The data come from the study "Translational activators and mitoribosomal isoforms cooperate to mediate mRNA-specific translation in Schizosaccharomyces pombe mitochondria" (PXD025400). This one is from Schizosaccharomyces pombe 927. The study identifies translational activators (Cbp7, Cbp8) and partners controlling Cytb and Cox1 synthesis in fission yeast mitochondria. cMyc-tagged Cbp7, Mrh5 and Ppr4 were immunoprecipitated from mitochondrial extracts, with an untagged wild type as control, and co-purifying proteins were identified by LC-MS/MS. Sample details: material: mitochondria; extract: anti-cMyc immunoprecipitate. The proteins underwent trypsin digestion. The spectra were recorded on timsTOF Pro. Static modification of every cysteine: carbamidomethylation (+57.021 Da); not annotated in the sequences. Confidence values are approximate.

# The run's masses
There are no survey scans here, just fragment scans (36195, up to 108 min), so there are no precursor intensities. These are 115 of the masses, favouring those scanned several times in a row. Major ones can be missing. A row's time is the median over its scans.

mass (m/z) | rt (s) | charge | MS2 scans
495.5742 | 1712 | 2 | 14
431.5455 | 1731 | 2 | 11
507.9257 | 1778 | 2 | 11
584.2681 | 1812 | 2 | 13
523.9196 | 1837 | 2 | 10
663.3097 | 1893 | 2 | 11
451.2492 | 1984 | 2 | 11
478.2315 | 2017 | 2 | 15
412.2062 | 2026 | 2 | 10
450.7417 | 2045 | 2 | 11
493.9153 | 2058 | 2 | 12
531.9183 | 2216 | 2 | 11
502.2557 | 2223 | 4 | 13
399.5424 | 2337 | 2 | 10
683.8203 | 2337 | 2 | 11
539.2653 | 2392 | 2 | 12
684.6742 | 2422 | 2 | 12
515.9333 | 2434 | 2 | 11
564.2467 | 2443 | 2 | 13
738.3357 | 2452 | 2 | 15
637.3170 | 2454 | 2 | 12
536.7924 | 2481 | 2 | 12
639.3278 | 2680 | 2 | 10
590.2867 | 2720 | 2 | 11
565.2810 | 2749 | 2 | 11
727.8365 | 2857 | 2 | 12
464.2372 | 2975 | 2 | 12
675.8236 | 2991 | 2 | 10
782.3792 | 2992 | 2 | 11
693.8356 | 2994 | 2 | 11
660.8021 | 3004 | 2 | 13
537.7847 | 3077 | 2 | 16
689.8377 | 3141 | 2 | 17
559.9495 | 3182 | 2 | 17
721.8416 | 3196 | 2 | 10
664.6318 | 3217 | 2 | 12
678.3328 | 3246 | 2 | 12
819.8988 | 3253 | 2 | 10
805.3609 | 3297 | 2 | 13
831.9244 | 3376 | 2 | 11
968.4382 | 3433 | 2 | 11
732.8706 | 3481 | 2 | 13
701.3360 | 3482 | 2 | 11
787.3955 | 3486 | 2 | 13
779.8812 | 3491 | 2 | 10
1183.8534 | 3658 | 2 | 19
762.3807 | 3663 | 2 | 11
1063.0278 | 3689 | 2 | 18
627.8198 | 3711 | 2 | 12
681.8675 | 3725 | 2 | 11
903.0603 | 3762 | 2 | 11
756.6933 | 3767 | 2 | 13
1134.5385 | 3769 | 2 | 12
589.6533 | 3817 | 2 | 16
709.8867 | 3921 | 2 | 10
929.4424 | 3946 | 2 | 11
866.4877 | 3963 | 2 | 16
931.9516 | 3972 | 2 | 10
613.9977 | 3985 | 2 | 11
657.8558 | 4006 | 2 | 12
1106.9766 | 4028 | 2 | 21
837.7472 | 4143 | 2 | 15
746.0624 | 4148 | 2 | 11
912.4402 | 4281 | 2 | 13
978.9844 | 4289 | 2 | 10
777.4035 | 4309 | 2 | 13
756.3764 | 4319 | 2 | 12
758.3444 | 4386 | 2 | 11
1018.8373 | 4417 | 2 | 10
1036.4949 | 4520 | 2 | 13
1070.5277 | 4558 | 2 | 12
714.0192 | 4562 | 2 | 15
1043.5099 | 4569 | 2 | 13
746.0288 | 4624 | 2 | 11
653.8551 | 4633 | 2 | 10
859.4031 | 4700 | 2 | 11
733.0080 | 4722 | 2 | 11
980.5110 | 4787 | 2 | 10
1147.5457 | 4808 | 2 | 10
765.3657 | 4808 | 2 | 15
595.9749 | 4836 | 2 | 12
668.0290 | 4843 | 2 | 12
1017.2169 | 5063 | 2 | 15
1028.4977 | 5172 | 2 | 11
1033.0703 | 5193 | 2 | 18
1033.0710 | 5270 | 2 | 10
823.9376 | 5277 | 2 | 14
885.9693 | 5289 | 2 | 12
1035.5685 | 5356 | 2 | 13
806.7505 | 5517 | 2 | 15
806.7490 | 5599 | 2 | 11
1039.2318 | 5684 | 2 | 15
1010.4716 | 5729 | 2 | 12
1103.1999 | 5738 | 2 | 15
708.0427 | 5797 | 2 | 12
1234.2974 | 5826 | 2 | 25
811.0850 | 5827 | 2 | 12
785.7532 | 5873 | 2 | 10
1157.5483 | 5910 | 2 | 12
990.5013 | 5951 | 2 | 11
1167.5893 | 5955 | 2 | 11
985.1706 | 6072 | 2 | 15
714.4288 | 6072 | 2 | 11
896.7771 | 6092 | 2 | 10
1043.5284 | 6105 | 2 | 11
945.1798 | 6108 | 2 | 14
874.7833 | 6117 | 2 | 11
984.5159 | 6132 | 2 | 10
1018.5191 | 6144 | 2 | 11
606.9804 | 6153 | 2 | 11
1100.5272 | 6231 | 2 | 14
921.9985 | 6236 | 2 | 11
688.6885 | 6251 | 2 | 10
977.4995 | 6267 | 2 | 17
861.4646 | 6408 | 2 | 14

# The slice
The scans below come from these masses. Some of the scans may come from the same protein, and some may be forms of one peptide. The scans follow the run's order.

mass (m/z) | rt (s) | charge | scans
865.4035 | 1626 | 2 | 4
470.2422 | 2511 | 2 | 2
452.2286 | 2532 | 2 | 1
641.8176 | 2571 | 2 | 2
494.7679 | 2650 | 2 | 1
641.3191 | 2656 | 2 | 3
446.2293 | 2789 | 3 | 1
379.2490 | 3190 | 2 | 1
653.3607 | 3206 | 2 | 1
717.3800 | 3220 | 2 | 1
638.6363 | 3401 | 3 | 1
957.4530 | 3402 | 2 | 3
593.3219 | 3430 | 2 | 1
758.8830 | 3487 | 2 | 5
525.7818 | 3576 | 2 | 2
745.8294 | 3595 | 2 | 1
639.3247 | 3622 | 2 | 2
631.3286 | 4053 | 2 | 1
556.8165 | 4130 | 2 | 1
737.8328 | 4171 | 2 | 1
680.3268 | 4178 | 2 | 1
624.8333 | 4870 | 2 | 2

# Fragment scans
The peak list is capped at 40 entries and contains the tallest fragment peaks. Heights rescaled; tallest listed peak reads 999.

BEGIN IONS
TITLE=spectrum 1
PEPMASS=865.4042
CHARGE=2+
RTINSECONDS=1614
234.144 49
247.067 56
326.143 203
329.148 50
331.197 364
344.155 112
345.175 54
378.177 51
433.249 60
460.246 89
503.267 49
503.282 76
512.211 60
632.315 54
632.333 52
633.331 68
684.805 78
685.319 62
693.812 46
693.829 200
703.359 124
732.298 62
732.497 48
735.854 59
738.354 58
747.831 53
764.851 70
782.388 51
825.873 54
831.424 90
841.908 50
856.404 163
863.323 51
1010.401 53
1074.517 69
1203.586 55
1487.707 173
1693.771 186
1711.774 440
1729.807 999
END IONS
Potential peptides: {"QNTPSQNEQAEATPSK": 0.99}
Fragment ions: 234.14 (y2) | 326.14 (b3-18) | 329.15 (int. EQA) | 331.20 (y3) | 344.16 (b3) | 503.28 (y5) | 632.33 (y6) | 685.32 (y13-17^2) | 693.83 (y13^2) | 703.36 (y7) | 831.42 (y8) | 856.40 (parent-18^2) | 1010.40 (b9-17) | 1074.52 (y10) | 1487.71 (y14) | 1729.81 (parent)

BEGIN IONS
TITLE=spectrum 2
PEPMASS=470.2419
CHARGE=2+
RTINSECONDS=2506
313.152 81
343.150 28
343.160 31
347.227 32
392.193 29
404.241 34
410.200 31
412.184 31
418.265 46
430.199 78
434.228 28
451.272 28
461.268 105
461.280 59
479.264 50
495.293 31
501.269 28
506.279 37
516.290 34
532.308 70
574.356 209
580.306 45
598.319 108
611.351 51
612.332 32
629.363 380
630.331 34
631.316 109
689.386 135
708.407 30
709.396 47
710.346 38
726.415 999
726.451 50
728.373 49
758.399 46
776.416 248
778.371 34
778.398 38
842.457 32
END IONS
Potential peptides: {"YSDIGGLSK": 0.99}
Fragment ions: 343.16 (int. DIGG) | 347.23 (y3) | 461.27 (y5) | 574.36 (y6) | 689.39 (y7) | 758.40 (y8-18) | 776.42 (y8)
Probable second peptide in the scan: TLPPNTLGK (2+, m/z 470.78): 418.27 (y4) | 532.31 (y5) | 629.36 (y6) | 726.42 (y7)

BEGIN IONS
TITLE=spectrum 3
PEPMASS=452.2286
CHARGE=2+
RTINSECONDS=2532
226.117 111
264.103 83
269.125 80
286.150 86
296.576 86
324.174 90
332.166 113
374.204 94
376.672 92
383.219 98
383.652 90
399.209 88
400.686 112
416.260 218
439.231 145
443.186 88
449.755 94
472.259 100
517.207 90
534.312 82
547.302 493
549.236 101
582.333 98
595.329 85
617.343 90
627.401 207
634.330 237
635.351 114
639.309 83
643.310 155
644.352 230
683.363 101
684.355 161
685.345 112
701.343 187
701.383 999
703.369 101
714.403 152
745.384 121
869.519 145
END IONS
Potential peptides: {"AMGPMIQR": 0.99}
Fragment ions: 286.15 (y2-17) | 399.21 (int. GPMI) | 416.26 (y3) | 547.30 (y4) | 644.35 (y5) | 684.36 (y6-17) | 701.38 (y6)

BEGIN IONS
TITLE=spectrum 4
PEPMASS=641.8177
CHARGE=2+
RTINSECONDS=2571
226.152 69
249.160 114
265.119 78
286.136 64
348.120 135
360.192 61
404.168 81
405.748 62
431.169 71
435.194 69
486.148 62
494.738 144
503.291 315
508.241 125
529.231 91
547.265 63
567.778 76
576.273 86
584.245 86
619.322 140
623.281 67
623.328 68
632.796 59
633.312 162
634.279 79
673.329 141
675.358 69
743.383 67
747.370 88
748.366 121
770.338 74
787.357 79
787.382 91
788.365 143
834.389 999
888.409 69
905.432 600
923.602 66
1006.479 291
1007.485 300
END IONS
Potential peptides: {"LYTASEDNTIR": 0.99}
Fragment ions: 249.16 (a2) | 265.12 (int. YT) | 360.19 (b3-18) | 494.74 (y9-18^2) | 503.29 (y4) | 576.27 (y10-18^2) | 633.31 (parent-17^2) | 747.37 (y6) | 834.39 (y7) | 888.41 (y8-17) | 905.43 (y8) | 1006.48 (y9) | 1007.49 (y9 M+1)

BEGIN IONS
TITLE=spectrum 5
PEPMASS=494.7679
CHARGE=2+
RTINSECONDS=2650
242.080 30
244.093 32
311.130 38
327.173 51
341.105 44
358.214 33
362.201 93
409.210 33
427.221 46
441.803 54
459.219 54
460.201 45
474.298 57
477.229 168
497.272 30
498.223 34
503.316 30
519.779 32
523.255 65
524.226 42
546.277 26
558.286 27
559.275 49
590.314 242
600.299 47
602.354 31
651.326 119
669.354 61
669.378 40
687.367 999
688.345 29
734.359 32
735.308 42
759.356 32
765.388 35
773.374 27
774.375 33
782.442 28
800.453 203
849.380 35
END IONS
Potential peptides: {"STLPIDTNK": 0.99}
Fragment ions: 362.20 (y3) | 427.22 (int. PIDT) | 459.22 (y4-18) | 460.20 (y4-17) | 477.23 (y4) | 590.31 (y5) | 669.35 (y6-18) | 687.37 (y6) | 782.44 (y7-18) | 800.45 (y7)

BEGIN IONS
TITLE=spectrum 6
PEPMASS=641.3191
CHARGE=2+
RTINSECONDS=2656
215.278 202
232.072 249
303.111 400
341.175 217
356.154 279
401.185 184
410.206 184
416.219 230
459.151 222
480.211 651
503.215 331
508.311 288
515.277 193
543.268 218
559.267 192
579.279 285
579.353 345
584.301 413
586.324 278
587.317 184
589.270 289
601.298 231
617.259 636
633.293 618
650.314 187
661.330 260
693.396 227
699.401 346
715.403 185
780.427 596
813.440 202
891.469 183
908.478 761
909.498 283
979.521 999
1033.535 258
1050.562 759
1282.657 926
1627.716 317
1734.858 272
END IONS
Potential peptides: {"ACAAQSNATFLK": 0.99}
Fragment ions: 232.07 (b2) | 303.11 (b3) | 508.31 (y4) | 579.35 (y5) | 693.40 (y6) | 780.43 (y7) | 891.47 (y8-17) | 908.48 (y8) | 979.52 (y9) | 1033.54 (y10-17) | 1050.56 (y10)

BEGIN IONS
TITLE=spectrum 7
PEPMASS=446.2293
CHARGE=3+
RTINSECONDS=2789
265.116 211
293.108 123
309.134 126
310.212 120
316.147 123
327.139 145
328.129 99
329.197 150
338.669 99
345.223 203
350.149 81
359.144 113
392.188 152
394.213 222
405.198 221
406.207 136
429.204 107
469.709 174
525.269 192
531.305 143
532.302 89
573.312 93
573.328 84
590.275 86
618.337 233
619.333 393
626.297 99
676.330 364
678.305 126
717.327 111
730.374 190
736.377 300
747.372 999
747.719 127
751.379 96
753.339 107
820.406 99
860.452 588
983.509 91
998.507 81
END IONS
Potential peptides: {"AYEILADEEKR": 0.90}
Fragment ions: 338.67 (y5^2) | 676.33 (y5) | 747.37 (y6) | 860.45 (y7)

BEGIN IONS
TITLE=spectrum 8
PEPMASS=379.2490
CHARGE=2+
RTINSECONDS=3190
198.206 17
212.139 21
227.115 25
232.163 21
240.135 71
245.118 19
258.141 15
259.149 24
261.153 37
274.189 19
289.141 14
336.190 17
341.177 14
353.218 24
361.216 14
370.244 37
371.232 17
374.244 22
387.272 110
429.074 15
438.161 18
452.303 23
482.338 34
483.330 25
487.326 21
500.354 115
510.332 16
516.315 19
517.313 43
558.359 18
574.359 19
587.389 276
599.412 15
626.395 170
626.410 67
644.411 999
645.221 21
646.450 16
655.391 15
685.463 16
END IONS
Potential peptides: {"IGSLLVR": 0.99}
Fragment ions: 240.14 (b3-18) | 258.14 (b3) | 274.19 (y2) | 353.22 (b4-18) | 370.24 (parent-18^2) | 371.23 (b4) | 387.27 (y3) | 483.33 (y4-17) | 500.35 (y4) | 587.39 (y5) | 626.40 (y6-18) | 644.41 (y6)

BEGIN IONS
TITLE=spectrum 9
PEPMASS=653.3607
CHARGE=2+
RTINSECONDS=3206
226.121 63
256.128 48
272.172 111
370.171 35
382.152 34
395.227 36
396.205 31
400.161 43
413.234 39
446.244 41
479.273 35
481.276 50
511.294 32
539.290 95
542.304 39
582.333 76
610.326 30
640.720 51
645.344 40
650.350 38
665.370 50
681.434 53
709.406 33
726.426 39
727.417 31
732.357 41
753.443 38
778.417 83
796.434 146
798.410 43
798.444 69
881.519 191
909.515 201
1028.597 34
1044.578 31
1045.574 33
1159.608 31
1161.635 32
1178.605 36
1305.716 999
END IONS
Potential peptides: {"(ac)-AAARPTVSIYSK": 0.99}
Fragment ions: 256.13 (b3) | 582.33 (a6) | 610.33 (b6) | 709.41 (b7) | 778.42 (b8-18) | 796.43 (b8) | 881.52 (a9) | 909.52 (b9) | 1159.61 (b11) | 1305.72 (parent)

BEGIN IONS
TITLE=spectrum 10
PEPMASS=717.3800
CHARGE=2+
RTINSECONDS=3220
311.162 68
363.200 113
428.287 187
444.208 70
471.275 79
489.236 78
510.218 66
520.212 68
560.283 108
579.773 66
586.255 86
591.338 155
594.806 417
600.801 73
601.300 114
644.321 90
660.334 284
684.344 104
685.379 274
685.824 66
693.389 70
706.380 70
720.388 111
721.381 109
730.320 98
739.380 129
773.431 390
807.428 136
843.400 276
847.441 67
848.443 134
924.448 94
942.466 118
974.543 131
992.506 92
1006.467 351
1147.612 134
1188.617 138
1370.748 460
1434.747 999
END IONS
Potential peptides: {"RM(ox)PAEELYPLAK": 0.65}
Fragment ions: 428.29 (y4) | 644.32 (b11^2) | 685.38 (parent-64^2) | 730.32 (b6) | 843.40 (b7) | 942.47 (b8-64) | 1006.47 (b8)

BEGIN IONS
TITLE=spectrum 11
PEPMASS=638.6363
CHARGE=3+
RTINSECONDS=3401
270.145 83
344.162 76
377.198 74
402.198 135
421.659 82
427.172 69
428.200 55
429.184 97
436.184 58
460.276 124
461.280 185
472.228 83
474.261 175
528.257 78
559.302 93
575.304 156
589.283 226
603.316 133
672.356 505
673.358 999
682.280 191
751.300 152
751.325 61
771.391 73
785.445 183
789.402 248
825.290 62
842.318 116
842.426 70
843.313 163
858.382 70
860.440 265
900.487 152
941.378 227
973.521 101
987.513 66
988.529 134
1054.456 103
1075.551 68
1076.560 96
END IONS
Potential peptides: {"NAHTEECVLATVDPTEK": 0.99}
Fragment ions: 377.20 (y3) | 421.66 (b7^2) | 474.26 (y4) | 589.28 (y5) | 682.28 (b6) | 771.39 (y7-18) | 789.40 (y7) | 825.29 (b7-17) | 842.32 (b7) | 842.43 (y8-18) | 860.44 (y8) | 941.38 (b8) | 973.52 (y9) | 1054.46 (b9)

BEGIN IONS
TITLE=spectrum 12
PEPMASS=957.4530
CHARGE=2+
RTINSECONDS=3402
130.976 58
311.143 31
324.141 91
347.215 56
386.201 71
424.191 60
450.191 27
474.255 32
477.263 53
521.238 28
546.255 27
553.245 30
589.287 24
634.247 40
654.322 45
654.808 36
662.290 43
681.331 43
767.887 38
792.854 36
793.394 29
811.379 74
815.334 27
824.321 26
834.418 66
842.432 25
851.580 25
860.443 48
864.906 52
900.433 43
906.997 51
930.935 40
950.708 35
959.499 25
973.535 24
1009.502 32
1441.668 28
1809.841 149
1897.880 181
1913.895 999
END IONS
Same neutral mass as scan 11, at another charge and at about the same time. The peaks in common include that scan's y4, y5, y8 and y9.
Potential peptides: {"NAHTEECVLATVDPTEK": 0.90}
Fragment ions: 424.19 (b4) | 474.26 (y4) | 553.25 (b5) | 589.29 (y5) | 654.32 (b12-18^2) | 654.81 (b12-17^2) | 681.33 (y12^2) | 811.38 (b15-17^2) | 824.32 (b7-18) | 842.43 (y8-18) | 860.44 (y8) | 864.91 (y15^2) | 900.43 (y16^2) | 973.54 (y9) | 1913.90 (parent)

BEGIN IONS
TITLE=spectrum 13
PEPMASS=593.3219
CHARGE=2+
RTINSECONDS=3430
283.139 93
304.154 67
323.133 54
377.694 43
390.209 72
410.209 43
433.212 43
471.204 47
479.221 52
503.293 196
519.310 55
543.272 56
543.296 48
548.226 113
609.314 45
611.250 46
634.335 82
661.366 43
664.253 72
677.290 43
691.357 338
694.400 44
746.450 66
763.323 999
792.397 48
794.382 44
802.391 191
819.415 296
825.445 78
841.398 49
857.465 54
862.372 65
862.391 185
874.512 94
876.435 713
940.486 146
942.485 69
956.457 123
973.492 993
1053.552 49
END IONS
Potential peptides: {"VLPGQGMLSQR": 0.99}
Fragment ions: 283.14 (int. PGQ) | 390.21 (y3) | 410.21 (y7^2) | 471.20 (int. PGQGM) | 503.29 (y4) | 634.34 (y5) | 691.36 (y6) | 802.39 (y7-17) | 819.42 (y7) | 876.44 (y8) | 956.46 (y9-17) | 973.49 (y9)

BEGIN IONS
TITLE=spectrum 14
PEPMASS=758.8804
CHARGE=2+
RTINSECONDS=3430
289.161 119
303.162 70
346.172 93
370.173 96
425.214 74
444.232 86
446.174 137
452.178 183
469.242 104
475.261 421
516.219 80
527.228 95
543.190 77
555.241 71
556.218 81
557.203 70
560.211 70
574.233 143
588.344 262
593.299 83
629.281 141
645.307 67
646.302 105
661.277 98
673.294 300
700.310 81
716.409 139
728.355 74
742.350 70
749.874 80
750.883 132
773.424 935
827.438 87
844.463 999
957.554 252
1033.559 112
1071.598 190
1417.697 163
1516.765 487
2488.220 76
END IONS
Potential peptides: {"VEGCNLAGQLSVNR": 0.99}
Fragment ions: 289.16 (y2) | 446.17 (b4) | 475.26 (y4) | 543.19 (b5-17) | 560.21 (b5) | 588.34 (y5) | 673.29 (b6) | 716.41 (y6) | 749.87 (parent-18^2) | 773.42 (y7) | 827.44 (y8-17) | 844.46 (y8) | 957.55 (y9) | 1071.60 (y10) | 1417.70 (y13)

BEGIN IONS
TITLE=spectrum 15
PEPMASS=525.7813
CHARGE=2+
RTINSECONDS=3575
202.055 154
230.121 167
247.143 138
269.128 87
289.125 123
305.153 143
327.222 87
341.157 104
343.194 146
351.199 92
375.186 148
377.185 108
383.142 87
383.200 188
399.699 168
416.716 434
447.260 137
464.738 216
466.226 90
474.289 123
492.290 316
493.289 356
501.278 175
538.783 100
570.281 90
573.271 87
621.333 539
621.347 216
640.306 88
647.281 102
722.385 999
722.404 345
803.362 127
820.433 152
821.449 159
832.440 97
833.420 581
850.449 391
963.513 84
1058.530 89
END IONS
Potential peptides: {"SLQTEGLFR": 0.99}
Fragment ions: 343.19 (int. LQT) | 416.72 (y7-18^2) | 492.29 (y4) | 621.33 (y5) | 722.39 (y6) | 832.44 (y7-18) | 833.42 (y7-17) | 850.45 (y7) | 963.51 (y8)

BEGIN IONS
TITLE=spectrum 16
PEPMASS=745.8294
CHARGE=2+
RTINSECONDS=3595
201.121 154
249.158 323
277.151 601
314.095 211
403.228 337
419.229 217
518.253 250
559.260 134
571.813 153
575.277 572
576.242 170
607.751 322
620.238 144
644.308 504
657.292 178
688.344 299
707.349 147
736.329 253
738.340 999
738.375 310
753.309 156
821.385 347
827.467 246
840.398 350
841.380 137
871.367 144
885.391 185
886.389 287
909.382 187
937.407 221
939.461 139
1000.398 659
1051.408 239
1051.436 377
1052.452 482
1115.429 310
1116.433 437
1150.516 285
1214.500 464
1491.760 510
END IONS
Potential peptides: {"IYVDDM(ox)YGDIDR": 0.99}
Fragment ions: 249.16 (a2) | 277.15 (b2) | 403.23 (y3) | 518.25 (y4) | 575.28 (y5) | 607.75 (y10^2) | 738.34 (y6) | 753.31 (b6) | 1000.40 (y8) | 1115.43 (y9) | 1214.50 (y10)

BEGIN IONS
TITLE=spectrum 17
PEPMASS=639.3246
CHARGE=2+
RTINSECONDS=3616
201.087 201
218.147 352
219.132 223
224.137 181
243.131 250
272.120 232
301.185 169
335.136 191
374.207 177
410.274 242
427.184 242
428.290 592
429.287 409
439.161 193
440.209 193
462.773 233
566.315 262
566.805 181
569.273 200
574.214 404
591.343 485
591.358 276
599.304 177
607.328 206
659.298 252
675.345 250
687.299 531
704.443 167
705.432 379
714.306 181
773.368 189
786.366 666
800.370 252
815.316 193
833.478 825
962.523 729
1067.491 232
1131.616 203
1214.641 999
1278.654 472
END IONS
Potential peptides: {"M(ox)PAEELYPLAK": 0.99}
Fragment ions: 218.15 (y2) | 374.21 (int. LYP) | 410.27 (y4-18) | 427.18 (int. PAEE) | 428.29 (y4) | 574.21 (b5) | 591.34 (y5) | 607.33 (parent-64^2) | 687.30 (b6) | 704.44 (y6) | 786.37 (b7-64) | 833.48 (y7) | 962.52 (y8)

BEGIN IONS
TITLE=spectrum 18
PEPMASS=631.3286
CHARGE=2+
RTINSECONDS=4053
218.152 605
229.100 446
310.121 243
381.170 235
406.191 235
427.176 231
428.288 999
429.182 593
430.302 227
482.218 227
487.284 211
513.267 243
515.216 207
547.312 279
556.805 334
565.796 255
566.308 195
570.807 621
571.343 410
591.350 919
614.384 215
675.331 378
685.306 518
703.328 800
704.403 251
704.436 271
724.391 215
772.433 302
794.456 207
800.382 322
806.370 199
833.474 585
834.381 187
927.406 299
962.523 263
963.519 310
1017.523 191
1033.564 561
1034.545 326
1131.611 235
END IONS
Compared with scan 17, this peptide measures about 15.99 Da lighter. The peaks in common include scan 17's y2, y4, y5, y6, y7 and y8.
Potential peptides: {"MPAEELYPLAK": 0.99}
Fragment ions: 218.15 (y2) | 229.10 (b2) | 428.29 (y4) | 429.18 (b4) | 556.81 (y10-18^2) | 591.35 (y5) | 703.33 (int. PAEELY) | 704.44 (y6) | 833.47 (y7) | 834.38 (b7) | 962.52 (y8) | 963.52 (y8 M+1) | 1033.56 (y9)

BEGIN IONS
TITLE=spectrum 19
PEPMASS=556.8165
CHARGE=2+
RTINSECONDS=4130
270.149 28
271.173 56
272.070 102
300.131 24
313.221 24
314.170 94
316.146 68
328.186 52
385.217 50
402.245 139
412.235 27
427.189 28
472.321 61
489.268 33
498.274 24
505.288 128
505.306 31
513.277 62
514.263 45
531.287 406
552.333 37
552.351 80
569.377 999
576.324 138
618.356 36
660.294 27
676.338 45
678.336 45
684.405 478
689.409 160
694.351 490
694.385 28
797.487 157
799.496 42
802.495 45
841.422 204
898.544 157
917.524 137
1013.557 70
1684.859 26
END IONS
Potential peptides: {"VDTLDPALLR": 0.99}
Fragment ions: 271.17 (y2-17) | 316.15 (b3) | 472.32 (y4) | 498.27 (y9-18^2) | 552.35 (y5-17) | 569.38 (y5) | 684.41 (y6) | 694.35 (b7-18) | 797.49 (y7) | 898.54 (y8) | 1013.56 (y9)

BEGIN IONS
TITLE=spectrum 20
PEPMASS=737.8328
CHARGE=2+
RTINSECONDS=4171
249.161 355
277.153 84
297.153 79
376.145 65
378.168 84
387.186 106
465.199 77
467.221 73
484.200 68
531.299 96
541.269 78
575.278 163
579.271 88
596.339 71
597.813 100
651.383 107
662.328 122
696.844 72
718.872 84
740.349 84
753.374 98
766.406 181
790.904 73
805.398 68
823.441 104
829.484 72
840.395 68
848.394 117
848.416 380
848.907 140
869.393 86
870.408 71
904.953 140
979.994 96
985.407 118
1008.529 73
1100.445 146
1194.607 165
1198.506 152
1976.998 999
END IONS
Against scan 16, this peptide measures about 15.99 Da lighter. Recurring here: scan 16's b2 and y5. Moved by the same mass: that scan's y10 to 1198.51.
Potential peptides: {"IYVDDMYGDIDR": 0.90}
Fragment ions: 249.16 (a2) | 277.15 (b2) | 484.20 (y8-17^2) | 575.28 (y5) | 869.39 (y7) | 1198.51 (y10)

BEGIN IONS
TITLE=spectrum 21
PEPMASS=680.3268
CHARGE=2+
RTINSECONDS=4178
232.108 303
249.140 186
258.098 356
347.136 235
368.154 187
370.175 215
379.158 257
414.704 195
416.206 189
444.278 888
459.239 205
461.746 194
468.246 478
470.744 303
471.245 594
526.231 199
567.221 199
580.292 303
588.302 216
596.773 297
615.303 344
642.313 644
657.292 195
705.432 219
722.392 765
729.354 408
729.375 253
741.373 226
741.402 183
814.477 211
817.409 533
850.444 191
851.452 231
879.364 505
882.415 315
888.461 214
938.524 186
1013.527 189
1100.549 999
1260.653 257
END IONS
Potential peptides: {"CVSYQFMPLSK": 0.99}
Fragment ions: 232.11 (a2) | 347.14 (b3) | 379.16 (int. SYQ) | 444.28 (y4) | 526.23 (int. SYQF) | 722.39 (y6) | 850.44 (y7) | 1013.53 (y8) | 1100.55 (y9)

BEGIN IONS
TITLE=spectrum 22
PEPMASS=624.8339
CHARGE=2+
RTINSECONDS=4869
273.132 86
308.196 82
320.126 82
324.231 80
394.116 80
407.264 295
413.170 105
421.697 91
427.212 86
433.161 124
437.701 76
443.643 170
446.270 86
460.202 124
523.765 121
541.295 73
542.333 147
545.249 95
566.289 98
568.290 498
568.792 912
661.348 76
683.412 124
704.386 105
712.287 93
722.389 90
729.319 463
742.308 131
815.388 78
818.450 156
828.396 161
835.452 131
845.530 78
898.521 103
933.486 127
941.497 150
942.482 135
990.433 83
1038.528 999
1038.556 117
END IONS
Potential peptides: {"LPPIVYEFDR": 0.99}
Fragment ions: 308.20 (b3) | 407.26 (int. PPIV) | 568.29 (y9^2) | 683.41 (b6) | 712.29 (y5-17) | 729.32 (y5) | 828.40 (y6) | 941.50 (b8-18) | 1038.53 (y8)

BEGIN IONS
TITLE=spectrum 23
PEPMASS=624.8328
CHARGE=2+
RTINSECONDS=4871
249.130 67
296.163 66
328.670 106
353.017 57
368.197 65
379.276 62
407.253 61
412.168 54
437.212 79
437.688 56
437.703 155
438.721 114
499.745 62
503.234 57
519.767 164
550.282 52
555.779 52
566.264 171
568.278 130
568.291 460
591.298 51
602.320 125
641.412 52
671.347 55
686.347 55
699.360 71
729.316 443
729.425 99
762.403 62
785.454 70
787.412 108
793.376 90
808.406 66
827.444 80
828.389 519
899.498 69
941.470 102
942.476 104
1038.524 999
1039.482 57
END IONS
The same precursor as scan 22 and at about the same time. The peaks in common include scan 22's y5, y6, y8 and y9^2.
Potential peptides: {"LPPIVYEFDR": 0.99}
Fragment ions: 437.21 (y3) | 519.77 (y8^2) | 566.26 (y4) | 568.29 (y9^2) | 602.32 (int. PIVYE) | 729.32 (y5) | 828.39 (y6) | 941.47 (y7) | 942.48 (y7 M+1) | 1038.52 (y8)

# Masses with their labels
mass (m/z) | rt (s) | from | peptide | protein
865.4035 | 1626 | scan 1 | QNTPSQNEQAEATPSK | SPBC1703.11
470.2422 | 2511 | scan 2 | YSDIGGLSK | tbp1
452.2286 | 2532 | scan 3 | AMGPMIQR | mas5
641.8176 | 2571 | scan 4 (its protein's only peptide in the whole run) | LYTASEDNTIR | crb3 (rests on one peptide)
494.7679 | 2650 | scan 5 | STLPIDTNK | SPAC24B11.08c
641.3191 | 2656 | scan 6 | ACAAQSNATFLK | tbp1
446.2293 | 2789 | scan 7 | AYEILADEEKR | mas5
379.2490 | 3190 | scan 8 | IGSLLVR | SPBC1703.11
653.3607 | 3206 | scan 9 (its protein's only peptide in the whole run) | (ac)-AAARPTVSIYSK | rpl402 (rests on one peptide)
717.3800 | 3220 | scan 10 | RM(ox)PAEELYPLAK (uncertain) | lsm1, if the peptide is right
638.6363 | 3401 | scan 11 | NAHTEECVLATVDPTEK | mas5
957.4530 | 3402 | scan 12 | NAHTEECVLATVDPTEK | mas5
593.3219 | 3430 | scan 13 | VLPGQGMLSQR | mas5
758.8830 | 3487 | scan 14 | VEGCNLAGQLSVNR | SPAC24B11.08c
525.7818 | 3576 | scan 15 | SLQTEGLFR | SPAC1565.02c
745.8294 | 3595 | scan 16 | IYVDDM(ox)YGDIDR | lsm1
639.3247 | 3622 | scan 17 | M(ox)PAEELYPLAK | lsm1
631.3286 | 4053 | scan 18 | MPAEELYPLAK | lsm1
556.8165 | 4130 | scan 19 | VDTLDPALLR | tbp1
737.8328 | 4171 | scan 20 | IYVDDMYGDIDR | lsm1
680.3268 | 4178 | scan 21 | CVSYQFMPLSK | SPAC24B11.08c
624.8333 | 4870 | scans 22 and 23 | LPPIVYEFDR | SPAC1565.02c

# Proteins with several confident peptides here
- Scans 1 and 8: 2 peptides of OPA3-like protein (SPBC1703.11, Q9P7W0). These scans cover residues 8-14 and 178-193 of its 218 residues.
- Scans 2, 6 and 19: 3 peptides of 26S proteasome regulatory subunit 6A (tbp1, O14126). These scans cover residues 184-192, 238-249 and 334-343 of its 438 residues.
- Scans 3, 7, 11, 12 and 13: 4 peptides of Mitochondrial protein import protein mas5 (mas5, O74752). These scans cover residues 51-61, 167-174, 304-314 and 358-374 of its 407 residues.
- Scans 5, 14 and 21: 3 peptides of Uncharacterized protein C24B11.08c (SPAC24B11.08c, Q09895). These scans cover residues 194-207 and 285-304 of its 390 residues.
- Scans 15, 22 and 23: 2 peptides of Putative Rho GTPase-activating protein C1565.02c (SPAC1565.02c, Q9P3B1). These scans cover residues 142-151 and 192-200 of its 374 residues.
- Scans 16, 17, 18 and 20: 2 peptides of LSM1-LSM7 complex subunit lsm1 (lsm1, P87173). These scans cover residues 56-67 and 98-108 of its 140 residues. Scan 10 may belong here too.